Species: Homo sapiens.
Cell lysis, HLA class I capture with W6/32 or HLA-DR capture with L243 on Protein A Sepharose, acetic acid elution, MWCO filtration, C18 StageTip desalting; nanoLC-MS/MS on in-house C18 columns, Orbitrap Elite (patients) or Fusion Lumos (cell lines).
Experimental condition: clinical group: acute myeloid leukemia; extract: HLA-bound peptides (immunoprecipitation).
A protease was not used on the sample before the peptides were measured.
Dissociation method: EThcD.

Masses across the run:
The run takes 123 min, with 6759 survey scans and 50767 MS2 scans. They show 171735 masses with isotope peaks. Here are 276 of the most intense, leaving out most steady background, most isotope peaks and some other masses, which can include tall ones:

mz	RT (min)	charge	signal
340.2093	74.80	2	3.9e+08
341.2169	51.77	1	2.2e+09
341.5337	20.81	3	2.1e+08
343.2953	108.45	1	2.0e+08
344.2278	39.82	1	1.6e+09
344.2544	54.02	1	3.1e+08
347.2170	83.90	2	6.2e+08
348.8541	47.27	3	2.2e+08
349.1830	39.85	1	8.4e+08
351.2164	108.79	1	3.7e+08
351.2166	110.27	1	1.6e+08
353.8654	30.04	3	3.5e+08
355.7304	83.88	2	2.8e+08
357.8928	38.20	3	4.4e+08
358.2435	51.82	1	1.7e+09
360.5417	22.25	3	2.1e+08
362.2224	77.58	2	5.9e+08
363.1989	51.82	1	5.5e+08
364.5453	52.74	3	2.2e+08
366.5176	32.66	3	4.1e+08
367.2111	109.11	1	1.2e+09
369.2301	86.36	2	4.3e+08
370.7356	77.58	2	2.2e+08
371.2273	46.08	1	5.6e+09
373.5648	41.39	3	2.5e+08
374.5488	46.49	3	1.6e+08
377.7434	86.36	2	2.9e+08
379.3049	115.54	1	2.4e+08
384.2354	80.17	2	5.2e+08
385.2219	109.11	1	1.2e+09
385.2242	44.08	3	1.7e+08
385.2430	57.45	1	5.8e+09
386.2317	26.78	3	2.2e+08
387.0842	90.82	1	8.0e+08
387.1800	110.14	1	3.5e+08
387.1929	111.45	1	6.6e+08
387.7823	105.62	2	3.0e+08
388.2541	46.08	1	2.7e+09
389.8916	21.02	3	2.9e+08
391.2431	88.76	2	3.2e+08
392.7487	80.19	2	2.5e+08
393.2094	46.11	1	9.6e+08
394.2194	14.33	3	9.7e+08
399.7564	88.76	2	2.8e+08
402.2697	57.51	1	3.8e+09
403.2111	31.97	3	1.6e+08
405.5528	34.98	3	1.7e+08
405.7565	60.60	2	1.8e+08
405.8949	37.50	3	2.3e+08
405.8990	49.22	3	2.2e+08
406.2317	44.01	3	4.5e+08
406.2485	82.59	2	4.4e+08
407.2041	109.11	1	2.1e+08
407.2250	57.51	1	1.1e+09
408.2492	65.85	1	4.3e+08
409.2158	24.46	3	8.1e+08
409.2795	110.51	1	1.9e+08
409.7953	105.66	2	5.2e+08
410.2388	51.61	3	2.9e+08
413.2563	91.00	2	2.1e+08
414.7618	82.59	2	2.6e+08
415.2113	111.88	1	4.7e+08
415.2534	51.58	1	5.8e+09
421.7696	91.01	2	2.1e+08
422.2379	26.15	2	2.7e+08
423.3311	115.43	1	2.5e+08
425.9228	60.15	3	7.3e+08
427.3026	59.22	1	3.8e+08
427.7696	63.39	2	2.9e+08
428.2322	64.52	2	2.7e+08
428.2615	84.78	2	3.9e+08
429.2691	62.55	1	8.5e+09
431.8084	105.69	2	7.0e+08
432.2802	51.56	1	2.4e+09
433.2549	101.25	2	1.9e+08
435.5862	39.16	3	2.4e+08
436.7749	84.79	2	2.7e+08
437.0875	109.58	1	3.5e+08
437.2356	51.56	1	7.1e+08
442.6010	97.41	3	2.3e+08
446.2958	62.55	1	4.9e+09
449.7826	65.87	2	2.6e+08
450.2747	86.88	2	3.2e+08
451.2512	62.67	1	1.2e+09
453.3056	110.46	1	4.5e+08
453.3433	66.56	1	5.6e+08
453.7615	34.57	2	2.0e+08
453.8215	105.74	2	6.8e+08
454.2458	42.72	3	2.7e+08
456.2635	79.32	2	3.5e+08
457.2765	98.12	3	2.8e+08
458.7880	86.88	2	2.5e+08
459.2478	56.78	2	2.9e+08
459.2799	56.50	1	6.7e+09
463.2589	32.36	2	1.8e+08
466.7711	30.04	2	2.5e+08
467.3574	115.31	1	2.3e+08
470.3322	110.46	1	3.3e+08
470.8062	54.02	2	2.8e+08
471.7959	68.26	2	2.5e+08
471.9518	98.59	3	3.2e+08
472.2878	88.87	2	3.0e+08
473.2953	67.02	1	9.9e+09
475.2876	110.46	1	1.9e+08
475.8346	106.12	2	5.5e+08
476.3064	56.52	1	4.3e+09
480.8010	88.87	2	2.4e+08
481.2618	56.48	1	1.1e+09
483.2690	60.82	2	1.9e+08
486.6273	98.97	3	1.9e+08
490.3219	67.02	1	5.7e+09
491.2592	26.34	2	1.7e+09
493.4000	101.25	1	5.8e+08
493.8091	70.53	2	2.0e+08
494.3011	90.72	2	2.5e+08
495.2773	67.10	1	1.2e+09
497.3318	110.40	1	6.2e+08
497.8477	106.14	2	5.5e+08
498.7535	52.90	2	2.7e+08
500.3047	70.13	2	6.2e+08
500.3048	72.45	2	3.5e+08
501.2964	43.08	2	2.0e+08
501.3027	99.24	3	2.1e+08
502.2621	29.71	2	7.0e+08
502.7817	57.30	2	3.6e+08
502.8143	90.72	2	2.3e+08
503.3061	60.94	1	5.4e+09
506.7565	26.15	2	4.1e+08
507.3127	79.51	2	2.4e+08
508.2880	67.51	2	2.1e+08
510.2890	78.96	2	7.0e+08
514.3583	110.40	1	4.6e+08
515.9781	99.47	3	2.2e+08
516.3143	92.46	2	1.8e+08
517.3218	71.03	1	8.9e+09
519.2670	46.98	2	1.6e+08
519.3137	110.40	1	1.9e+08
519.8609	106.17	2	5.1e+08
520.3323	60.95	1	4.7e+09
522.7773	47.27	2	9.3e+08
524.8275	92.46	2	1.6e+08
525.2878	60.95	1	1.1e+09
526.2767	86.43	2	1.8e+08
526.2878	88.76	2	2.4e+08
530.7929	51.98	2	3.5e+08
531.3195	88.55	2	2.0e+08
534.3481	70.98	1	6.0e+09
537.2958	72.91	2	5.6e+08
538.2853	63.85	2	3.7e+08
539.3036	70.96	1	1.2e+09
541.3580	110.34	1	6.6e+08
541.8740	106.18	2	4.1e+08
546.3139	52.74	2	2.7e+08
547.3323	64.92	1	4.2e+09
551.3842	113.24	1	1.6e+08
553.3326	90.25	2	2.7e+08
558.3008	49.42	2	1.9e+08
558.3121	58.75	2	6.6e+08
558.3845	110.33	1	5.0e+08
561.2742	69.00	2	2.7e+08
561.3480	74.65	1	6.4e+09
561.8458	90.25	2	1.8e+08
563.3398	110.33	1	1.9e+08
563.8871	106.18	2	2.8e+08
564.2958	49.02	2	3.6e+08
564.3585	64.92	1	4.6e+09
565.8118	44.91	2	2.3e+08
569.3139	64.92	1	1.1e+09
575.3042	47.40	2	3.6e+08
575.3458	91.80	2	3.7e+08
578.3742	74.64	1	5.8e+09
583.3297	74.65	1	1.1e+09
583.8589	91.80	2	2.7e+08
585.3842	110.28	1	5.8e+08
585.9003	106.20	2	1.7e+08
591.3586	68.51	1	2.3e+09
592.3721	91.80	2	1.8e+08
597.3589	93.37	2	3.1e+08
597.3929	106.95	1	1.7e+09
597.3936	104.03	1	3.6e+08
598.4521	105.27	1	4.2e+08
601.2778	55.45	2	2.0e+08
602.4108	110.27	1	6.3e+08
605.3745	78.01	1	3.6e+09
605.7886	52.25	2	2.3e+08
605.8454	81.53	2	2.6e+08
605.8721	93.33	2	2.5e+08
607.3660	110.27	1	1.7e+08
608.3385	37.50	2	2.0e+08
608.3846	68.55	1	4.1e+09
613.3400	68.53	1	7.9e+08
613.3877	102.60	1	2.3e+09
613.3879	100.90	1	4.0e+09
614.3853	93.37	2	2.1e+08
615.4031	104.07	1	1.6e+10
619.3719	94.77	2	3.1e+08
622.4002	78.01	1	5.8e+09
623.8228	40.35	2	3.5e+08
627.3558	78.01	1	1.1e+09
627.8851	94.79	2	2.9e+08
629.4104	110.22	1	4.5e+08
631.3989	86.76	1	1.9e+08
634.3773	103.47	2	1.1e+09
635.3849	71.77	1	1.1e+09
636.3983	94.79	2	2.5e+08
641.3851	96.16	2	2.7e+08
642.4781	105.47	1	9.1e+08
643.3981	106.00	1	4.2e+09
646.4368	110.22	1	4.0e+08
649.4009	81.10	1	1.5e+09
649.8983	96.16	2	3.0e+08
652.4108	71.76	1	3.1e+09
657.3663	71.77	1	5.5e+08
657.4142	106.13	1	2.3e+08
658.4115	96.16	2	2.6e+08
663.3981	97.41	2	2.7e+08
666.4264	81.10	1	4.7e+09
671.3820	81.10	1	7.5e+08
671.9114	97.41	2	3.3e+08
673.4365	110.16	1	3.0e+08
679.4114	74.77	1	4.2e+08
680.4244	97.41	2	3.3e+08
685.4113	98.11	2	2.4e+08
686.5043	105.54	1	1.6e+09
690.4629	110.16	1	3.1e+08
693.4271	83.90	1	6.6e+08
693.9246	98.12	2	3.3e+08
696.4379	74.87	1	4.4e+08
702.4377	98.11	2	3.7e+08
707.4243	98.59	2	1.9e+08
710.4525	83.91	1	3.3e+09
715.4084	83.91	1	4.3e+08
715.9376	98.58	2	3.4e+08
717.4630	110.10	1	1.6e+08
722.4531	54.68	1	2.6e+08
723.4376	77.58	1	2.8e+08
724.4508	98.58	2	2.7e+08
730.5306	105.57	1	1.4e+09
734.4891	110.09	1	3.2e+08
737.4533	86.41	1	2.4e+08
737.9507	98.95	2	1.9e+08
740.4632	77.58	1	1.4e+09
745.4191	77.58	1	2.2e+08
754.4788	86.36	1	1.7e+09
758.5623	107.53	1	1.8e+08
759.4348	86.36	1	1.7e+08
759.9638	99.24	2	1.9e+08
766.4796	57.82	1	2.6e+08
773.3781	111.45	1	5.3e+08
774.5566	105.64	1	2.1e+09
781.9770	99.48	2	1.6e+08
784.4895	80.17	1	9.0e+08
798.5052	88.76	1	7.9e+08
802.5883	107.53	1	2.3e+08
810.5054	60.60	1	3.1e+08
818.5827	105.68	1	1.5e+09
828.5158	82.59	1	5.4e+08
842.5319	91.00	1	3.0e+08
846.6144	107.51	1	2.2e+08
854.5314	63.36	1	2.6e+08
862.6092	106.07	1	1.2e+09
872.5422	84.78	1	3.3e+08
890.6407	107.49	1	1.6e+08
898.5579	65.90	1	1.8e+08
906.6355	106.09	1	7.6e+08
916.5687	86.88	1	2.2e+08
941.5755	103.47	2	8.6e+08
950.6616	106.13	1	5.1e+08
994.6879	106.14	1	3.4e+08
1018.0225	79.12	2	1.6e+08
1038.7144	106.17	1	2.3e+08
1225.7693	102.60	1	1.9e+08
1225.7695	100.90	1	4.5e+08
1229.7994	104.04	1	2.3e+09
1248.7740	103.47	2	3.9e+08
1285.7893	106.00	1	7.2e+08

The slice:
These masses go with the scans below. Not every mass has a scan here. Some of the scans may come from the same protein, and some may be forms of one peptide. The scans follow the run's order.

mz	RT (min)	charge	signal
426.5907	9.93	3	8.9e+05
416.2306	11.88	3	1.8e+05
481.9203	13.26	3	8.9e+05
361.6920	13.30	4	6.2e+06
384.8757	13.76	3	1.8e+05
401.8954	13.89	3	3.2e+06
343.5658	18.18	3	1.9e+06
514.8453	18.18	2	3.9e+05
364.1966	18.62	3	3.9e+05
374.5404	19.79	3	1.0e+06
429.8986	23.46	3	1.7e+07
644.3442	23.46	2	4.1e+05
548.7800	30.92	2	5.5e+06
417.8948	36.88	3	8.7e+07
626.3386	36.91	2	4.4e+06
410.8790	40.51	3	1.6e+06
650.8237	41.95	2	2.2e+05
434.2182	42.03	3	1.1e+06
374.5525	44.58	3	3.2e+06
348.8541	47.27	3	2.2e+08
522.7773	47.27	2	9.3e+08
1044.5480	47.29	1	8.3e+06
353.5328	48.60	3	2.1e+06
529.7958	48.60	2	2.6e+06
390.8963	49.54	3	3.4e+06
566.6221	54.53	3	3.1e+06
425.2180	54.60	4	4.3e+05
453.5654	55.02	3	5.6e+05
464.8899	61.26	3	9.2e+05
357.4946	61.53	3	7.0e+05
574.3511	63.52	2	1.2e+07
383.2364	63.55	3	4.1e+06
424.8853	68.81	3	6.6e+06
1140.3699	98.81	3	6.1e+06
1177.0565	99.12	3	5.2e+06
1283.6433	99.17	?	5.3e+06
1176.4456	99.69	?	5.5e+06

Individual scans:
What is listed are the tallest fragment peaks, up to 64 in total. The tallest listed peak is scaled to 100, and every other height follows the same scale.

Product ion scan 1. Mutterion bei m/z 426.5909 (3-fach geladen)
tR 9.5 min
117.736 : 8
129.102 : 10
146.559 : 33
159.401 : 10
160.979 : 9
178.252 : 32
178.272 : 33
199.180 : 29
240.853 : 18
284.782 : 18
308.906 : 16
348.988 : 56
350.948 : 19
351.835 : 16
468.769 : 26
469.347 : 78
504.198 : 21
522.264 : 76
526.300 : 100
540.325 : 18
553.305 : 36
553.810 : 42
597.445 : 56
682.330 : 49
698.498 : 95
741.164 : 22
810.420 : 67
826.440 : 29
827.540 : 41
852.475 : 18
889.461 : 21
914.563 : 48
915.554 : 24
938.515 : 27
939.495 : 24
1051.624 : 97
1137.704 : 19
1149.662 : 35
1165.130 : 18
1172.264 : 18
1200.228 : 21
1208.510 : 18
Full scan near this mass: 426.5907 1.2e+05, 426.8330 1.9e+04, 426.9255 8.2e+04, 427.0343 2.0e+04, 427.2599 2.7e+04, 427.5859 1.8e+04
Explained peaks: y9^2 526.300, c9 1051.624, c6 698.498, c4 469.347, z7 810.420, c5 597.445, z6 682.330, c8 914.563, c7 827.540, z10+H 1149.662, a2 199.180, y7 826.440, z8 938.515, y8-H2O^2 468.769
Top hit: LLPKKTESHKP, probability 99%
From: Histone H2A type 2-B (H2AC21, Q8IUE6)

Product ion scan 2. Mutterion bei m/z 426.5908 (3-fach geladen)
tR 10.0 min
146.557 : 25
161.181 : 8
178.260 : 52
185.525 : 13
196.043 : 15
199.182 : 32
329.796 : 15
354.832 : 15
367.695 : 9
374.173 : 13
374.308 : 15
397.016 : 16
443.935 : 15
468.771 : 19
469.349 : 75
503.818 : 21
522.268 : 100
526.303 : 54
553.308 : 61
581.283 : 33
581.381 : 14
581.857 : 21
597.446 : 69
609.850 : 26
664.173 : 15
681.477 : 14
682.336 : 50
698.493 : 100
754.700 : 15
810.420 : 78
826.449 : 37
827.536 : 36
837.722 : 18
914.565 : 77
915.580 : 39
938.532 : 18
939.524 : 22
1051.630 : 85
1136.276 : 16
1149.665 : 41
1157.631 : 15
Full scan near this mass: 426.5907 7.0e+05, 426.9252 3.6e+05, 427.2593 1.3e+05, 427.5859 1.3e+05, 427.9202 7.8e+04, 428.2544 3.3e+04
The same precursor as scan 1. The peaks in common include scan 1's c7, c8, c9, y7, y9^2, z6, z7 and z8.
Explained peaks: c6 698.493, c9 1051.630, z7 810.420, c8 914.565, c4 469.349, c5 597.446, y9^2 526.303, z6 682.336, z10+H 1149.665, y7 826.449, c7 827.536, z5 581.283, a2 199.182, z8+H 939.524, b10^2 581.857, y8-H2O^2 468.771, z8 938.532, b6 681.477
Top hit: LLPKKTESHKP, probability 99%
From: Histone H2A type 2-B (H2AC21, Q8IUE6)

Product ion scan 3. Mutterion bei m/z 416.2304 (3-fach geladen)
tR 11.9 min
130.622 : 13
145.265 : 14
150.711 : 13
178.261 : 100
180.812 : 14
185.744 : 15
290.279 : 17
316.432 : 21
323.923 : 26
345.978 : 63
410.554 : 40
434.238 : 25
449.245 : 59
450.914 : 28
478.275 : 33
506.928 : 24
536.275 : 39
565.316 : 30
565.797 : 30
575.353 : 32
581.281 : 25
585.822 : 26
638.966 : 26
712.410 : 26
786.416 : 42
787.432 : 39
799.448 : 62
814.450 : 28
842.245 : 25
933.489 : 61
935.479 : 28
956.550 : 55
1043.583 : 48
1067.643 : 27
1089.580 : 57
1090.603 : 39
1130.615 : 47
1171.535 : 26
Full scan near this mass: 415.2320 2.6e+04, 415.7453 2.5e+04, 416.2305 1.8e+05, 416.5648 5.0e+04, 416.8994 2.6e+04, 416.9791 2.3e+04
Explained peaks: z6 799.448, c8 933.489, c4 449.245, c9 1089.580, z7+H 956.550, z8+H 1043.583, z9+H 1130.615, c7 786.416, precursor-NH3^3 410.554, c5 536.275, z7^2 478.275, z4 575.353, z9^2 565.316, z5 712.410
Top hit: TSSRSHIFRR, probability 99%
From: E3 ubiquitin-protein ligase MARCHF7 (MARCHF7, Q9H992)

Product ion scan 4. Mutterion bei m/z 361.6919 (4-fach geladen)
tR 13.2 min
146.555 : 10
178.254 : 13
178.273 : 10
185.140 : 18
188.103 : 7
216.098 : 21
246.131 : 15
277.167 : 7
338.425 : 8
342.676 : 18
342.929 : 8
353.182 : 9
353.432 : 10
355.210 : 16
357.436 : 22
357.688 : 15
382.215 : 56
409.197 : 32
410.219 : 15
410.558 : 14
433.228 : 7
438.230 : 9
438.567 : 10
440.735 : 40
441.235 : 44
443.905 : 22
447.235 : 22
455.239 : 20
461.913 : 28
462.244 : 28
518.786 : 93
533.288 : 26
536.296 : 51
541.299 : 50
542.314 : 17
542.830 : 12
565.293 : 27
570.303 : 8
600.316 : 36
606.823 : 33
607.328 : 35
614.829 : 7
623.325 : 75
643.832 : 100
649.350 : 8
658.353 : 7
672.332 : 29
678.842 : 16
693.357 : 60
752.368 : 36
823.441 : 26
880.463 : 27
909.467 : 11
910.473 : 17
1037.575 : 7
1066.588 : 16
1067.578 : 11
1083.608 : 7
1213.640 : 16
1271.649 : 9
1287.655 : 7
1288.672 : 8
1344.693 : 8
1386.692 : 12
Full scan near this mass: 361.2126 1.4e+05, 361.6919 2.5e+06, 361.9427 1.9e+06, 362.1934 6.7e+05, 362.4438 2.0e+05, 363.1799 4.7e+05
Explained peaks: c10^2 643.832, c8^2 518.786, c5 623.325, c4 536.296, y8^2 541.299, c7^2 iso1 441.235, c7^2 440.735, c9^2 600.316, c6 752.368, z9^2 iso1 607.328, z9^2 606.823, z3 409.197, z4 565.293, c7 880.463, z6+H 823.441, z8^2 533.288, y10^3 443.905, precursor-NH3^4 357.436, b2 216.098, z7^2 455.239, z7+H 910.473, y5^2 355.210, z9+H 1213.640, z2 246.131, precursor-NH3^4 iso1 357.688, y9^3 410.219, z7 909.467, z10^3 438.567, a2 188.103, y9^2 614.829
Top hit: NTFRSEKRYSR, probability 99%
From: Tubulin-folding cofactor B (TBCB, Q99426)

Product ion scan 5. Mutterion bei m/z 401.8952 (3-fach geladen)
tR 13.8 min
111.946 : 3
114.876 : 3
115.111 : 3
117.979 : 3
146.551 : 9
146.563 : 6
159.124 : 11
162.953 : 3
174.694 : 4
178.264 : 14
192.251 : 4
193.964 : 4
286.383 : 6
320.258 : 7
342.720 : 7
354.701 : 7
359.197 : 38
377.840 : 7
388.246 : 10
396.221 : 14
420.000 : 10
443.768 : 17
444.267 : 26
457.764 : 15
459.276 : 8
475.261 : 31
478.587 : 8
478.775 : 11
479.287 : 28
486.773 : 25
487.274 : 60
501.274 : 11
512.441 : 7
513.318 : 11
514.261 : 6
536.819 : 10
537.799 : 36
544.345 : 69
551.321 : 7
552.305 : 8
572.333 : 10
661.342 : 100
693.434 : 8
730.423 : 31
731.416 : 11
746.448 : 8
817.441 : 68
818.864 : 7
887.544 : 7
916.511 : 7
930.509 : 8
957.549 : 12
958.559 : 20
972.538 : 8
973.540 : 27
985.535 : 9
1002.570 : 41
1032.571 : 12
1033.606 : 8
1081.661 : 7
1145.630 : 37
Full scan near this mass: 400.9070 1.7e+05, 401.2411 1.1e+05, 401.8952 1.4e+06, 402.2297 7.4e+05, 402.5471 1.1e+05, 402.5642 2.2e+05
Explained peaks: c5 661.342, z4 544.345, c6 817.441, c7^2 487.274, c8^2 537.799, z5 730.423, c4 475.261, c7 973.540, z6^2 443.768, precursor-NH3^3 396.221, z7^2 501.274, z3 388.246, c7-H 972.538, y5 746.448
Top hit: SVDRWRRTK, probability 99%
From: Glutamate receptor ionotropic, NMDA 2D (GRIN2D, O15399)

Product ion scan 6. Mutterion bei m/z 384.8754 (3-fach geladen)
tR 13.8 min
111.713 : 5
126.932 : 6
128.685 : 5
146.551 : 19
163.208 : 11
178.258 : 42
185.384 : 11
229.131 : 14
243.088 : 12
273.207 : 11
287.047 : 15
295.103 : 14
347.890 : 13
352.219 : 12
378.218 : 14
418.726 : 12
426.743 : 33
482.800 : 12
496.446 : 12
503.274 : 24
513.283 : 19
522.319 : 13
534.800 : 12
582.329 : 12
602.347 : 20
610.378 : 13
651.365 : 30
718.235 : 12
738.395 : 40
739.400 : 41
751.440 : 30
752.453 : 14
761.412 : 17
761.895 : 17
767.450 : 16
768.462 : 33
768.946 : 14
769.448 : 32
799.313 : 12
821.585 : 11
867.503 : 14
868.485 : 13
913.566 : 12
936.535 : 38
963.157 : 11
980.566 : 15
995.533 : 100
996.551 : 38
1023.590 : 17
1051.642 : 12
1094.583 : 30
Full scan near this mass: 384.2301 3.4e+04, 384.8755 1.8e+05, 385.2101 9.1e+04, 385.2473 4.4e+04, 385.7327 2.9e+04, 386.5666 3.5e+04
Explained peaks: c9 995.533, z6 739.400, c7 738.395, z8+H 936.535, y7^2 426.743, c6 651.365, z4 503.274, z5 602.347, y6^2 378.218, z7^2 418.726
Top hit: NSVPHVSKER, probability 99%
From: Outer kinetochore KNL1 complex subunit KNL1 (KNL1, Q8NG31)

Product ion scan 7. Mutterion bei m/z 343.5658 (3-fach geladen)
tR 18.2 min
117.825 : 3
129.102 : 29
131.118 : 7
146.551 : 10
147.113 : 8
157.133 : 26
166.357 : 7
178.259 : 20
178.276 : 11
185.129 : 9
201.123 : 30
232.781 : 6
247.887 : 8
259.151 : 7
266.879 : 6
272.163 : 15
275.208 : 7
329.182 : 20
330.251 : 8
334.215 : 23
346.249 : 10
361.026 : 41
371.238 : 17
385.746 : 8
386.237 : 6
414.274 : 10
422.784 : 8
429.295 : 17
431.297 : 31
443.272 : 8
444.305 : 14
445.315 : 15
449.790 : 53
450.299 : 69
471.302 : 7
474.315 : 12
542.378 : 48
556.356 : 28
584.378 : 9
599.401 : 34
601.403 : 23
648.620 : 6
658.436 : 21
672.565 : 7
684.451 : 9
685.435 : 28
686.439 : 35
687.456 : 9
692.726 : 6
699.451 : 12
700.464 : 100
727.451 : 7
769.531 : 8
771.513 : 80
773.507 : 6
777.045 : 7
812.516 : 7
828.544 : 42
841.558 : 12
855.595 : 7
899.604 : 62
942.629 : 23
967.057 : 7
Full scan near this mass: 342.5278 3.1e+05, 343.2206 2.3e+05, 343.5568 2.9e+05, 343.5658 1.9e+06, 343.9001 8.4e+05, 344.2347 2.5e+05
Explained peaks: c7 700.464, c8 771.513, c9^2 450.299, c9 899.604, z5 542.378, z8 828.544, z6 599.401, c4 431.297, y1-H2O 129.102, a2 157.133, c6 601.403, z9+H 942.629, z4 429.295, int TGI 272.163, y4 445.315, b4 414.274, y3 346.249, b6 584.378, b2 185.129, y1 147.113, c3 330.251, y8^2 422.784, y2 275.208
Top hit: ALKTGIVAKK, probability 99%
From: Telomerase RNA component interacting RNase (TRIR, Q9BQ61)

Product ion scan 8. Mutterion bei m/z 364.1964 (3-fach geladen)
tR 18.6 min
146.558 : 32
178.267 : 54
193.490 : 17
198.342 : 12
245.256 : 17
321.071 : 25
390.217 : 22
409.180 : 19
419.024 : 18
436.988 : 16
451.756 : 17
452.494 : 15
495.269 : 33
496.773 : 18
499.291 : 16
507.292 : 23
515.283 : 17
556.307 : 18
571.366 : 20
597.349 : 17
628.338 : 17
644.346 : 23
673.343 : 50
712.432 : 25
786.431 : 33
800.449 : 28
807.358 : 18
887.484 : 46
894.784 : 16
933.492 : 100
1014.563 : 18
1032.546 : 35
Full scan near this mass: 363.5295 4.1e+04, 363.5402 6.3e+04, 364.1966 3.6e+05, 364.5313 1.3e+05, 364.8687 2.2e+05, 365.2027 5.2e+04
Against scan 3, this peptide measures about 156.10 Da lighter. The peaks in common include that scan's c7 and c8. Shifted by that mass: scan 3's z5 to 556.307 (z4 here).
Explained peaks: c8 933.492, c6 673.343, z7+H 887.484, y8^2 495.269, c7 786.431, z4 556.307, y7^2 451.756
Top hit: TSSRSHIFR, probability 99%
From: E3 ubiquitin-protein ligase MARCHF7 (MARCHF7, Q9H992)

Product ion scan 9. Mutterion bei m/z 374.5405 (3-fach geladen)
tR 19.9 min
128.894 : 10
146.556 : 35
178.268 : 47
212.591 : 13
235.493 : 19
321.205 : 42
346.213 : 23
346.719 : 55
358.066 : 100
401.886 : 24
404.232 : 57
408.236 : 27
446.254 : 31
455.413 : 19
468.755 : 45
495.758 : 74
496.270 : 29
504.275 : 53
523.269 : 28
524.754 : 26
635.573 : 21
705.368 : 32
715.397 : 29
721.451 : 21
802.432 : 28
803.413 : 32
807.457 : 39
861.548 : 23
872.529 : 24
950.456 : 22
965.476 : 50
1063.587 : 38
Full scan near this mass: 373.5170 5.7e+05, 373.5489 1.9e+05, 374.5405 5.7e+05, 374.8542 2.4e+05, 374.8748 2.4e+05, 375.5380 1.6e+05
Explained peaks: b8^2 495.758, c6^2 404.232, c5^2 346.719, c8^2 504.275, c7^2 468.755, c2 321.205, c6 807.457, z6 715.397, z7 802.432, c3 408.236
Top hit: FRSKRDEAL, probability 99%
From: DNA excision repair protein ERCC-5 (ERCC5, P28715)

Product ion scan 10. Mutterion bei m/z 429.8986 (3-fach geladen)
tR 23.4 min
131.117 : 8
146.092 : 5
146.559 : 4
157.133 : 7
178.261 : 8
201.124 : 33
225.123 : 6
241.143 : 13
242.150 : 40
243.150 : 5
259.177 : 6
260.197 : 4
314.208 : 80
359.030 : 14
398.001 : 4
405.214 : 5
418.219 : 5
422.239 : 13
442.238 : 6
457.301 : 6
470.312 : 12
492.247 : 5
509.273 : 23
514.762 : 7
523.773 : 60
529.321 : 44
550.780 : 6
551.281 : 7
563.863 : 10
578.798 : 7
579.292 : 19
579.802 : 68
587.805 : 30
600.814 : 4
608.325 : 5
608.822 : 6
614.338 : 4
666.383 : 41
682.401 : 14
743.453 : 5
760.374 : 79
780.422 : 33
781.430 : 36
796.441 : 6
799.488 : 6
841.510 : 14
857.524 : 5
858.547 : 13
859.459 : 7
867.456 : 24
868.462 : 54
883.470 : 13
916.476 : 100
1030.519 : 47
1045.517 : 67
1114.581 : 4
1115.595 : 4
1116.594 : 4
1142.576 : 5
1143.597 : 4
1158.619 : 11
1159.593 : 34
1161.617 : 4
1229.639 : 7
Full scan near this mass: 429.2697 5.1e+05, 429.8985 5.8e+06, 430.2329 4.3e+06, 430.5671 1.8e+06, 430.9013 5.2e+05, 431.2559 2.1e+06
Explained peaks: c7 916.476, c6 760.374, c9^2 579.802, c8 1045.517, y8^2 523.773, z7+H 868.462, z8 1030.519, z4 529.321, z5 666.383, b2 242.150, z6+H 781.430, z9+H 1159.593, z6 780.422, y9^2 587.805, z7 867.456, c4 509.273, y9-NH3^2 579.292, y5 682.401, c3 422.239, y7 883.470, c1 131.117, y8-H2O^2 514.762, y9-H2O^2 578.798, y7^2 442.238, y6 796.441, c2 259.177, b2-NH3 225.123, b3 405.214, b4 492.247, y2 260.197
Top hit: IQYSNHRELK, probability 99%
From: Polypyrimidine tract-binding protein 3 (PTBP3, O95758)

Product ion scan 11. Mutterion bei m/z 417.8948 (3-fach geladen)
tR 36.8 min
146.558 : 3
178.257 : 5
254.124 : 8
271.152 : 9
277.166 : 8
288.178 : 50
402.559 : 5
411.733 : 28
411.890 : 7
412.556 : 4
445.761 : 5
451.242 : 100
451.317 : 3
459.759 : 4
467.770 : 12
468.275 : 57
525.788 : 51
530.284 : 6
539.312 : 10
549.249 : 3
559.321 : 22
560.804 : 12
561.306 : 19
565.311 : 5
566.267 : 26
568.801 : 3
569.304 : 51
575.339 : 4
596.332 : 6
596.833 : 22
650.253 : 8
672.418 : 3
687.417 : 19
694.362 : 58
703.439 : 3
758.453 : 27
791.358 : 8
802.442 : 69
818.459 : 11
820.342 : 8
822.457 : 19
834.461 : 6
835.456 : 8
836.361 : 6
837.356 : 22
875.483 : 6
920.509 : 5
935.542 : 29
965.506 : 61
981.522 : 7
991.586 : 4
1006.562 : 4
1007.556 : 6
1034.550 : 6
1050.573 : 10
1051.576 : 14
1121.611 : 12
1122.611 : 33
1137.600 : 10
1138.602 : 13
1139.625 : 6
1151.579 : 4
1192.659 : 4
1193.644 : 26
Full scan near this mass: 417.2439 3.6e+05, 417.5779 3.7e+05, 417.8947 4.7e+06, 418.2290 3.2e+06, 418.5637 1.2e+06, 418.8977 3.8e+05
Explained peaks: c3 451.242, z7 802.442, z8 965.506, c5 694.362, c7^2 468.275, c9^2 569.304, c8^2 525.788, c2 288.178, z9+H 1122.611, c7 935.542, c6^2 411.733, c4 566.267, z5 559.321, z9^2 561.306, z6 687.417, c6 822.457, c9 iso1 1138.602, z9 1121.611, y9-NH3^2 560.804, y7 818.459, c8 1050.573, c9 1137.600, b2 271.152, b2-NH3 254.124, y8 981.522, precursor-H2O^3 411.890, y5 575.339, b7^2 459.759, y6 703.439
Top hit: NRYDKKIDSL, probability 99%
From: Outer dense fiber protein 2 (ODF2, Q5BJF6)

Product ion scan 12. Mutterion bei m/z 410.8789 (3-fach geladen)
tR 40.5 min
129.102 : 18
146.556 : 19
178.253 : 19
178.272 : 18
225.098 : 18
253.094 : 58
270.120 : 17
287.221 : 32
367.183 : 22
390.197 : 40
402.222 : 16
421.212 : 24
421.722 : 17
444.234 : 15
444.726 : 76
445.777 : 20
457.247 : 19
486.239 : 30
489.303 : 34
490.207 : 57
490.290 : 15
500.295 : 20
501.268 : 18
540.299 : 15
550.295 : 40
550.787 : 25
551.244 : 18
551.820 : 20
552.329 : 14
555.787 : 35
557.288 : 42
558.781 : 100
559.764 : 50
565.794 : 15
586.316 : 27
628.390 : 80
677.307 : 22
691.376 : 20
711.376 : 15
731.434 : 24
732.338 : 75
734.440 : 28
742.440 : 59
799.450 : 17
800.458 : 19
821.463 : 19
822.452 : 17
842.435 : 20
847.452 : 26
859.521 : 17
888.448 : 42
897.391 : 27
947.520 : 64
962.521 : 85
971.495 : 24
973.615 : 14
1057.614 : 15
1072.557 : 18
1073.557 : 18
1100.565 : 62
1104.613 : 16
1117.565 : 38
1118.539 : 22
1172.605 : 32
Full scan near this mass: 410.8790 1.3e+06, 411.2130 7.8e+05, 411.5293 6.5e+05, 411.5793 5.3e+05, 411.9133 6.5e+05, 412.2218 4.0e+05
Explained peaks: c9^2 558.781, z8 962.521, z5 628.390, c7^2 444.726, c6 732.338, z6 742.440, b2 253.094, c4 490.207, c7 888.448, z9^2 550.295, z4 500.295, z7+H 800.458, a2 225.098, c8^2 501.268, c2 270.120, z7 799.450
Top hit: DHYGNKRLDL, probability 99%
From: DNA-directed RNA polymerase II subunit RPB2 (POLR2B, P30876)

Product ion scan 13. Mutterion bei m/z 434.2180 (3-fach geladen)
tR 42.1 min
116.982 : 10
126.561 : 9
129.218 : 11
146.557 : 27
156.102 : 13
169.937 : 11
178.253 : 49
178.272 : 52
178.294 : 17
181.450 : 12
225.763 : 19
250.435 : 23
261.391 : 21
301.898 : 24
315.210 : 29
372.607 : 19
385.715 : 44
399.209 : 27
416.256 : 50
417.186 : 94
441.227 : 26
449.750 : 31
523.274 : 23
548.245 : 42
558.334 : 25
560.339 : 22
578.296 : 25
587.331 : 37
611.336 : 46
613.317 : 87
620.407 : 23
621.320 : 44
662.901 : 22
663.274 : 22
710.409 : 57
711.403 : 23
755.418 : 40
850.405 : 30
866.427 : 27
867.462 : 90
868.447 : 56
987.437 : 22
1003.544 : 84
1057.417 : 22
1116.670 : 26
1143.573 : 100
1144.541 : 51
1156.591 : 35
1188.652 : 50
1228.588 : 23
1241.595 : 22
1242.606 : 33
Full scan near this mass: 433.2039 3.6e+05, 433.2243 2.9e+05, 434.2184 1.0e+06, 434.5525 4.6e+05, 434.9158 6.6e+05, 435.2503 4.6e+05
Explained peaks: c9 1143.573, y6^2 385.715, c4 548.245, z6+H 755.418, z9+H 1156.591, y7^2 449.750, y7-NH3^2 441.227, z9^2 578.296, c5 663.274, c8 987.437
Top hit: ESWQDVPQRR, probability 99%
From: Histone-lysine N-methyltransferase 2B (KMT2B, Q9UMN6)

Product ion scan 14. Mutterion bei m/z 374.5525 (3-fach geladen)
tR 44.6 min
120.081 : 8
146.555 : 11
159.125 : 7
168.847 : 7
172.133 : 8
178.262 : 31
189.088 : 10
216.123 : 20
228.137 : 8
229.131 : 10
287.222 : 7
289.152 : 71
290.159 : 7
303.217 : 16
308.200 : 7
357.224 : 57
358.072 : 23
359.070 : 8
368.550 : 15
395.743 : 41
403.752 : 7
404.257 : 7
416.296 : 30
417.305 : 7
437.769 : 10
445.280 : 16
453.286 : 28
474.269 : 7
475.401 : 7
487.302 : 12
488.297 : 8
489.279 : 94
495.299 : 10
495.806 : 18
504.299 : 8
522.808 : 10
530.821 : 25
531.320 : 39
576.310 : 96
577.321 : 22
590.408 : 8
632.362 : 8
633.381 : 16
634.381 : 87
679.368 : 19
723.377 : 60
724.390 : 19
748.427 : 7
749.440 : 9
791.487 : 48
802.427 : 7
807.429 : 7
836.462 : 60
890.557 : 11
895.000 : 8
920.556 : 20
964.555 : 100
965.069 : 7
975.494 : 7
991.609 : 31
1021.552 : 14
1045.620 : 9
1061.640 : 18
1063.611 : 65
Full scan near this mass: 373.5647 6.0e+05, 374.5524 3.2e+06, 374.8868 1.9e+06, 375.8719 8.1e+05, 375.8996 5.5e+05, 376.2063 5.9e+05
Explained peaks: c8 964.555, c5 576.310, c4 489.279, z5 634.381, c7 836.462, c6 723.377, int TVR 357.224, z6+H 791.487, z6^2 395.743, z8+H 991.609, y3 416.296, y7^2 453.286, z8^2 495.806, z7^2 445.280, y2 303.217, precursor-H2O^3 368.550, z7+H 890.557, y8-NH3^2 495.299, a2 189.088, F immonium 120.081, b8^2 474.269, y6^2 403.752
Top hit: DTVRSFLKR, probability 99%
From: Tubulin-folding cofactor B (TBCB, Q99426)

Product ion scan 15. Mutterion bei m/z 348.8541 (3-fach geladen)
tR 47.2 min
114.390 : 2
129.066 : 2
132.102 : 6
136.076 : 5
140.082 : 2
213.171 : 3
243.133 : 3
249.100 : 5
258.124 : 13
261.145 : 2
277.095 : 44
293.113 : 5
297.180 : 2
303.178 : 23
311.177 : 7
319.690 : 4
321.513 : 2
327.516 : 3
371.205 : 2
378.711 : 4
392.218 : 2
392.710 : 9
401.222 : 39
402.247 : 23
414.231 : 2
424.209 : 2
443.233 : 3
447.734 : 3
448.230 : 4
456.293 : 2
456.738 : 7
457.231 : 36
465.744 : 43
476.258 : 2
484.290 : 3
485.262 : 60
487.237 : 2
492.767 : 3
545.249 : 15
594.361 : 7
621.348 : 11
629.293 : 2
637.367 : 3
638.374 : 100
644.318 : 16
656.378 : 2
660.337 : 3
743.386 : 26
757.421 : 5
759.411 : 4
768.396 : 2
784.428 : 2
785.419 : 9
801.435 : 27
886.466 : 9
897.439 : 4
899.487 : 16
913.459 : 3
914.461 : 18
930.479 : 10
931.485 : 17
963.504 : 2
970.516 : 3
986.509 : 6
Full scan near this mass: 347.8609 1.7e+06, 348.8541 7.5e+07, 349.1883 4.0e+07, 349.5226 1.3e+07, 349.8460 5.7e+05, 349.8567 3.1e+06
Explained peaks: c5 638.374, c7^2 465.744, c6^2 401.222, b7^2 457.231, c6 801.435, z6 743.386, c3 402.247, c2 303.178, z5 644.318, z7 899.487, z4 545.249, b5 621.348, c7 930.479, b6^2 392.710, b5^2 311.177, y1 132.102, Y immonium 136.076, int YE 293.113, y6 759.411, c5^2 319.690, b7-H2O^2 448.230, b7 913.459, y2-H2O 243.133, c5-H 637.367, b4 484.290, y5 660.337, y3 424.209, a4 456.293, y2 261.145
Top hit: ERVVHYEI, probability 99%
From: NADH dehydrogenase [ubiquinone] 1 beta subcomplex subunit 8, mitochondrial (NDUFB8, O95169)

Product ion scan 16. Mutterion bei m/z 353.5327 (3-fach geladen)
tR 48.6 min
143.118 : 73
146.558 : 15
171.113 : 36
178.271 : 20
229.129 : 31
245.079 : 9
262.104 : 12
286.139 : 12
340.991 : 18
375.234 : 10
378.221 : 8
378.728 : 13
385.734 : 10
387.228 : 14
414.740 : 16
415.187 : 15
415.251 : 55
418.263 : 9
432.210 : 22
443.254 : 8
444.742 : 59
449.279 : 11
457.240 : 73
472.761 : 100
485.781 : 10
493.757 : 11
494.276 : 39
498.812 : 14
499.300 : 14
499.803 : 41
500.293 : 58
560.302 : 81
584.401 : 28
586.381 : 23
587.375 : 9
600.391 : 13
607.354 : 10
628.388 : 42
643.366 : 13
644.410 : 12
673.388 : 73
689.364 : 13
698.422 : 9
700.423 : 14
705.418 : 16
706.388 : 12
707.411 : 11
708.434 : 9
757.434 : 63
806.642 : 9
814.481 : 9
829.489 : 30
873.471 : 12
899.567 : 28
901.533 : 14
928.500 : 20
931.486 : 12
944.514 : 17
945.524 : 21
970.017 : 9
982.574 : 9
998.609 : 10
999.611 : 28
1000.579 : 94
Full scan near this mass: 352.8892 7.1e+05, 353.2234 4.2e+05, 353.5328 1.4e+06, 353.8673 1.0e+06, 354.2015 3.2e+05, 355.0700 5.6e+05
Explained peaks: c8^2 472.761, c5 560.302, a2 143.118, c6 673.388, z6 757.434, y7^2 444.742, z4 500.293, c7^2 415.251, z5 628.388, y8^2 494.276, b2 171.113, c7 829.489, c4 432.210, c8 iso1 945.524, c8 944.514, b4 415.187, y6^2 387.228, z7+H 873.471, b3 286.139, y5 644.410, int DE 245.079, y6-H2O^2 378.221
Top hit: AVDEKLRDL, probability 99%
From: Apolipoprotein C-II (APOC2, P02655)

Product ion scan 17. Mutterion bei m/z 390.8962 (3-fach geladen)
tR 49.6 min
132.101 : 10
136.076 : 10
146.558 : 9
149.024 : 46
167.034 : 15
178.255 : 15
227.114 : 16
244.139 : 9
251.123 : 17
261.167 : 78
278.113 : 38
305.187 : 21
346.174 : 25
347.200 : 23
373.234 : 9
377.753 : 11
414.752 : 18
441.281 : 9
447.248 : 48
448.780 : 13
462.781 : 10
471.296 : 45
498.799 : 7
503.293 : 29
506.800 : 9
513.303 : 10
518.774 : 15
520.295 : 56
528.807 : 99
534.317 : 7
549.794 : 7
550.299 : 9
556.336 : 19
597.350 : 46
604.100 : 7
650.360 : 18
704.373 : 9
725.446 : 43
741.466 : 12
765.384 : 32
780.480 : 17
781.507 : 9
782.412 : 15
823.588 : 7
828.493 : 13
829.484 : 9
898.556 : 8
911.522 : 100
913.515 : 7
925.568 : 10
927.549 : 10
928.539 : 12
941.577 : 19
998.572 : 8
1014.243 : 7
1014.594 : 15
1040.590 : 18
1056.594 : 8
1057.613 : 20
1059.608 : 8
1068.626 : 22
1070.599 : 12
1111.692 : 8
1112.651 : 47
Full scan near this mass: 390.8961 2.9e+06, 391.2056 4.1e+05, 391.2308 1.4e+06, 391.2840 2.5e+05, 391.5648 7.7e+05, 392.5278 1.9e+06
Explained peaks: z7 911.522, c8^2 528.807, c2 261.167, b8^2 520.295, c3 447.248, z5 597.350, c7^2 471.296, z6 725.446, z8+H 1068.626, c7 941.577, c6^2 414.752, b2-NH3 227.114, c6 828.493, y6 741.466, b7^2 462.781, y1 132.101, y7 927.549, b2 244.139, c8 1056.594, z8^2 534.317
Top hit: SRWKRPIDL, probability 99%
From: Glutamate receptor ionotropic, NMDA 2D (GRIN2D, O15399)

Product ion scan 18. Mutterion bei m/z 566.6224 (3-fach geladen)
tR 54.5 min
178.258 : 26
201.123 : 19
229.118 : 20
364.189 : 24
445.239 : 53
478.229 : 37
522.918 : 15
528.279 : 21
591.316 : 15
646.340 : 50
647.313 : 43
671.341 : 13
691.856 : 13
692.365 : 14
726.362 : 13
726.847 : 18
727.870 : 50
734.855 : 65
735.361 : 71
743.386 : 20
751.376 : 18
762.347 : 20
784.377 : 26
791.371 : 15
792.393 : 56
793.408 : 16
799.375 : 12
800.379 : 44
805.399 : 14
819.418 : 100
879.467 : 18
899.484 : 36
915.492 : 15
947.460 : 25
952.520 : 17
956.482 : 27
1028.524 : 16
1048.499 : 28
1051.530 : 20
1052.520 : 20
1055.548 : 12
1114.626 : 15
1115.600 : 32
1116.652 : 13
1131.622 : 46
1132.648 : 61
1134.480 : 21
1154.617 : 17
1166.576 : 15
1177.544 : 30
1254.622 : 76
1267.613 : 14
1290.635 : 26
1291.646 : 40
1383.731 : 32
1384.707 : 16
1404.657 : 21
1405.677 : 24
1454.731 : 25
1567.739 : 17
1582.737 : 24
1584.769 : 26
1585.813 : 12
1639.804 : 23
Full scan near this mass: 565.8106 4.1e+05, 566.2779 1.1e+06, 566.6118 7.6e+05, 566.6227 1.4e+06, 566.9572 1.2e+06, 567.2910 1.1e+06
Against scan 15, the neutral mass is about 653.30 Da heavier. Recurring here: scan 15's z6 and z7. Moved by the same mass, divided by the ion's charge: scan 15's c2 to 956.482 (c8 here), c3 to 1055.548 (c9 here), c5^2 to 646.340 (c11^2 here), c6 to 1454.731 (c12 here), c6^2 to 727.870 (c12^2 here).
Explained peaks: z10 1254.622, c13^2 792.393, c4 445.239, c12^2 727.870, c11^2 646.340, c7 800.379, z7 899.484, z11+H 1383.731, c8 956.482, c12 1454.731, c9^2 528.279, z6 743.386, c10 1154.617, z8 1028.524, y7 915.492, z11^2 691.856, c6 671.341, c7-H 799.375, c9 1055.548
Top hit: DPSKEPERVVHYEI, probability 99%
From: NADH dehydrogenase [ubiquinone] 1 beta subcomplex subunit 8, mitochondrial (NDUFB8, O95169)

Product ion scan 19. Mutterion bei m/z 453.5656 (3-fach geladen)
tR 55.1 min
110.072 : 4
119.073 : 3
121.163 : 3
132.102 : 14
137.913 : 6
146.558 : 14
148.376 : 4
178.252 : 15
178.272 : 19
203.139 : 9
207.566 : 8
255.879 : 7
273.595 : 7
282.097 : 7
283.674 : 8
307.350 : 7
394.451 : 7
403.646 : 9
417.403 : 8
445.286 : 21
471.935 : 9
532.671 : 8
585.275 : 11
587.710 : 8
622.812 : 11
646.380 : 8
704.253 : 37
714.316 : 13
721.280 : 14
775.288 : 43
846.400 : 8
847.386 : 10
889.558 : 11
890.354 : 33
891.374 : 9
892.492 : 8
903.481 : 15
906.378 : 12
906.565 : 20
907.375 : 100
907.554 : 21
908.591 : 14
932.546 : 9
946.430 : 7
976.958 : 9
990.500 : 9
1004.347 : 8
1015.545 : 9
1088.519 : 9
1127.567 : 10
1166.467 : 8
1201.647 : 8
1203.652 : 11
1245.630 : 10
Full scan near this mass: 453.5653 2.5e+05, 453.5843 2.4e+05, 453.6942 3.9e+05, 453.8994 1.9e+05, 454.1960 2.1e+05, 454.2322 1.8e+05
Explained peaks: z7 903.481, y1 132.102, c6 714.316, c5 585.275, c10^2 622.812, z9 1127.567, c9 1088.519, z5 646.380, H immonium 110.072
Top hit: SQHSQEFINRL, probability 90%
From: tRNA methyltransferase 10 homolog C (TRMT10C, Q7L0Y3)

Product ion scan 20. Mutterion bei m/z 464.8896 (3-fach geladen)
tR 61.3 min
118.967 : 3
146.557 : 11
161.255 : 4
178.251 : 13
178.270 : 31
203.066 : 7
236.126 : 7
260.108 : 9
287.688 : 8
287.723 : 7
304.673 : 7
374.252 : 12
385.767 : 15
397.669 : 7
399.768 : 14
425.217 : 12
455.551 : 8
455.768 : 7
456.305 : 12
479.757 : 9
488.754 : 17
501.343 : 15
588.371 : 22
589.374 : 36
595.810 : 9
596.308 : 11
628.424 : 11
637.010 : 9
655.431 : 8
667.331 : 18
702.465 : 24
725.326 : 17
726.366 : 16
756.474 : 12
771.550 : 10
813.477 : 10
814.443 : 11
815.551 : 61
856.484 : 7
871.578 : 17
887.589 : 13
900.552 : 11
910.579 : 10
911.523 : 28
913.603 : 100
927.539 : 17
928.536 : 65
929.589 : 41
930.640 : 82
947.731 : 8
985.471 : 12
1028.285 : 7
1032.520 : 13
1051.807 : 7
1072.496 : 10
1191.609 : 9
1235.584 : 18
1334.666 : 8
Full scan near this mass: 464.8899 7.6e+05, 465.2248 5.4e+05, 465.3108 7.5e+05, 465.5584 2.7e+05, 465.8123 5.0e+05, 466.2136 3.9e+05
Explained peaks: c11 1235.584, y8^2 488.754, c7 725.326, z6 726.366, c9 985.471, y3 425.217, y10^2 iso1 596.308, c10 1072.496, y8-H2O^2 479.757, y10^2 595.810, b2 203.066
Top hit: DSVDPHGFISYR, probability 90%
From: Mitochondrial import inner membrane translocase subunit TIM50 (TIMM50, Q3ZCQ8)

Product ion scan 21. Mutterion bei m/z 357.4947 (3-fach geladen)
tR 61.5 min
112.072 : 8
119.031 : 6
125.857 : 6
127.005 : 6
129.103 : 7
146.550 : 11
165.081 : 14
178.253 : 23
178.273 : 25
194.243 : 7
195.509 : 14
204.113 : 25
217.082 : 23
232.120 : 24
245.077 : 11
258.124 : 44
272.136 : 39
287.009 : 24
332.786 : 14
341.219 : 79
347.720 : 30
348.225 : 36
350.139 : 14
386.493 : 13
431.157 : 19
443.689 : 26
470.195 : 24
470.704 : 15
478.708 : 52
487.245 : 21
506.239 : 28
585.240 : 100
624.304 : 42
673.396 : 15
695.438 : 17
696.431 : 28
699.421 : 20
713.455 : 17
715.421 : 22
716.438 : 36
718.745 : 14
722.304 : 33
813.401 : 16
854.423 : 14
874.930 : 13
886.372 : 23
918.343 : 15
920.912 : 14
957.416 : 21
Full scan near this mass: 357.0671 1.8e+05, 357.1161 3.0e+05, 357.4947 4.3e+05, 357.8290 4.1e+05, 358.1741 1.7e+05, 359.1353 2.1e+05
Explained peaks: c4 585.240, c7^2 478.708, z5 624.304, c5 722.304, b7^2 470.195, a2 217.082, z4 487.245, b3 431.157, b2 245.077
Top hit: DEWHHYAL, probability 98%
From: Calsyntenin-3 (CLSTN3, Q9BQT9)

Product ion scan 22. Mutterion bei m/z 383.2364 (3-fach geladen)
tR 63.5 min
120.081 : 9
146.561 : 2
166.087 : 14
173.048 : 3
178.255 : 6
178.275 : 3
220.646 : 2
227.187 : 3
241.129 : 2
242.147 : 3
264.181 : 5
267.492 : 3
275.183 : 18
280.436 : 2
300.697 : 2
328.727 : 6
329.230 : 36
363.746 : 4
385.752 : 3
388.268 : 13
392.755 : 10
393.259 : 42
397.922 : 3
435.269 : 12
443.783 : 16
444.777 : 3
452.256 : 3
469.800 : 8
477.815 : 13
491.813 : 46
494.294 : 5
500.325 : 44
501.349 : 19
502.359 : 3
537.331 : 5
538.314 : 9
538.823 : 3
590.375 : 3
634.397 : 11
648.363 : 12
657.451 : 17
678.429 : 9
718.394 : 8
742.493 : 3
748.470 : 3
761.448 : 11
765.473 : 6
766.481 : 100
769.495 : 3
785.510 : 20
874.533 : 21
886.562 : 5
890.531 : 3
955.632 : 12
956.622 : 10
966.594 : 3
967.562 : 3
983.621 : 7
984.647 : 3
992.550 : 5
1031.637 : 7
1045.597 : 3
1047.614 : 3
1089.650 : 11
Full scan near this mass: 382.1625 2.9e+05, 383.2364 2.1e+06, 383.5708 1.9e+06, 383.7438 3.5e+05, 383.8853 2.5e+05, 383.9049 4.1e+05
Explained peaks: b8^2 491.813, c8^2 500.325, c6^2 393.259, c5^2 329.230, z7 874.533, c6 785.510, c4 501.349, c2 275.183, c5 657.451, c7^2 443.783, y1 166.087, c3 388.268, z5 648.363, b7^2 435.269, z6 761.448, F immonium 120.081, z8+H 1031.637, c7 886.562, b2-NH3 241.129
Top hit: TRILRQTLF, probability 99%
From: Proteasome subunit beta type-10 (PSMB10, P40306)

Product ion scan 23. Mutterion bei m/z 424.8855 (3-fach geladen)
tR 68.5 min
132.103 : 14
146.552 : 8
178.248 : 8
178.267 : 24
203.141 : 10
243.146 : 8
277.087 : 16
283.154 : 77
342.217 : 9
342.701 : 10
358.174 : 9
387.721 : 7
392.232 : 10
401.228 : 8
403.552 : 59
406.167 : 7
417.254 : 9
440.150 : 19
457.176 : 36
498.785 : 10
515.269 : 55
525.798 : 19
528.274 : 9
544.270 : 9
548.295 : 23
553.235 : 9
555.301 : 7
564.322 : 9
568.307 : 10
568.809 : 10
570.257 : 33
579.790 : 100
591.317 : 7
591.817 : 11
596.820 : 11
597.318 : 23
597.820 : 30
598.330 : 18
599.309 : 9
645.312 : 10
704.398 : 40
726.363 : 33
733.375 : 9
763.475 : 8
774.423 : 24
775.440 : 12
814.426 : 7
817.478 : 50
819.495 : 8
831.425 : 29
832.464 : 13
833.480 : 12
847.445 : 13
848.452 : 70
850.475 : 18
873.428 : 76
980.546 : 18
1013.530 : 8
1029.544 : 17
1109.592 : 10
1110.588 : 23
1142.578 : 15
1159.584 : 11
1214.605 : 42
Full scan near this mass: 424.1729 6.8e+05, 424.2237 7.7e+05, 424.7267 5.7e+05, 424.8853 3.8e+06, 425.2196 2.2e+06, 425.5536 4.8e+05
Explained peaks: c8^2 579.790, c6 873.428, precursor-CH4SO^3 403.552, c7^2 515.269, z6 817.478, z5 704.398, c3 457.176, c4 570.257, c5 726.363, z4 548.295, b3 440.150, z7 980.546, c7 1029.544, b2 277.087, y1 132.103, z8 1109.592, y7^2 498.785, y6^2 417.254, y4 564.322, b4 553.235, z3 401.228, z8^2 555.301
Top hit: M[+15.9949]EYLRFREL, probability 99%
From: DNA-directed RNA polymerase II subunit RPB2 (POLR2B, P30876)

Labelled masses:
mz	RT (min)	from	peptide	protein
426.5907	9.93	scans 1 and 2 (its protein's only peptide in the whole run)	LLPKKTESHKP	H2AC21 (rests on one peptide)
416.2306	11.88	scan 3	TSSRSHIFRR	MARCHF7
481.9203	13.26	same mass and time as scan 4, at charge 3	NTFRSEKRYSR	TBCB
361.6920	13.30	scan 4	NTFRSEKRYSR	TBCB
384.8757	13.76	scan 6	NSVPHVSKER	KNL1
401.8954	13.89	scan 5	SVDRWRRTK	GRIN2D
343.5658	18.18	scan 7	ALKTGIVAKK	TRIR
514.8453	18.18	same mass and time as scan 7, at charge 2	ALKTGIVAKK	TRIR
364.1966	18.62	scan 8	TSSRSHIFR	MARCHF7
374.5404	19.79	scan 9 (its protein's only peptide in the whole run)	FRSKRDEAL	ERCC5 (rests on one peptide)
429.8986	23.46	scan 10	IQYSNHRELK	PTBP3
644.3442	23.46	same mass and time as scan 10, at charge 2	IQYSNHRELK	PTBP3
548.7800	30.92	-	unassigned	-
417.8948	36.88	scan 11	NRYDKKIDSL	ODF2
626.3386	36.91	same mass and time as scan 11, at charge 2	NRYDKKIDSL	ODF2
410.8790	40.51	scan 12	DHYGNKRLDL	POLR2B
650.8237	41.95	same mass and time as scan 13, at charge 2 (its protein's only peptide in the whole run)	ESWQDVPQRR	KMT2B (rests on one peptide)
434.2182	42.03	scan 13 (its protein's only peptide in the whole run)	ESWQDVPQRR	KMT2B (rests on one peptide)
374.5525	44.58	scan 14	DTVRSFLKR	TBCB
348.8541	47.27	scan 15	ERVVHYEI	NDUFB8
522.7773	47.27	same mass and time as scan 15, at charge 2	ERVVHYEI	NDUFB8
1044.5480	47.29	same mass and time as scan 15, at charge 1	ERVVHYEI	NDUFB8
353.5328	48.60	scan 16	AVDEKLRDL	APOC2
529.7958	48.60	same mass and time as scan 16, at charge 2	AVDEKLRDL	APOC2
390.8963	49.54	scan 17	SRWKRPIDL	GRIN2D
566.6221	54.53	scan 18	DPSKEPERVVHYEI	NDUFB8
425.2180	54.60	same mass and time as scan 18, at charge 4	DPSKEPERVVHYEI	NDUFB8
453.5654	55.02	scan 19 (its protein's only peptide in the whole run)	SQHSQEFINRL	TRMT10C (rests on one peptide)
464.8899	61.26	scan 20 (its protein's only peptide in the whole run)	DSVDPHGFISYR	TIMM50 (rests on one peptide)
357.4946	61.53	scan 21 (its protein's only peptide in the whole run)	DEWHHYAL	CLSTN3 (rests on one peptide)
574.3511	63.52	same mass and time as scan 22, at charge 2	TRILRQTLF	PSMB10
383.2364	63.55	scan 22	TRILRQTLF	PSMB10
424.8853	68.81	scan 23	M[+15.9949]EYLRFREL	POLR2B
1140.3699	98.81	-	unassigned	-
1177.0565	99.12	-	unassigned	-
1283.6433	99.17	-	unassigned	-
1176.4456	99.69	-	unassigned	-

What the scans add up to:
- Scans 3 and 8: 2 peptides of E3 ubiquitin-protein ligase MARCHF7 (MARCHF7, Q9H992). These scans cover residues 417-426 of its 704 residues.
- Scans 4 and 14: 2 peptides of Tubulin-folding cofactor B (TBCB, Q99426). These scans cover residues 20-30 and 119-127 of its 244 residues.
- Scans 5 and 17: 2 peptides of Glutamate receptor ionotropic, NMDA 2D (GRIN2D, O15399). These scans cover residues 797-805 and 939-947 of its 1336 residues.
- Scans 12 and 23: 2 peptides of DNA-directed RNA polymerase II subunit RPB2 (POLR2B, P30876). These scans cover residues 386-395 and 764-772 of its 1174 residues.
- Scans 15 and 18: 2 peptides of NADH dehydrogenase [ubiquinone] 1 beta subcomplex subunit 8, mitochondrial (NDUFB8, O95169). These scans cover residues 173-186 of its 186 residues.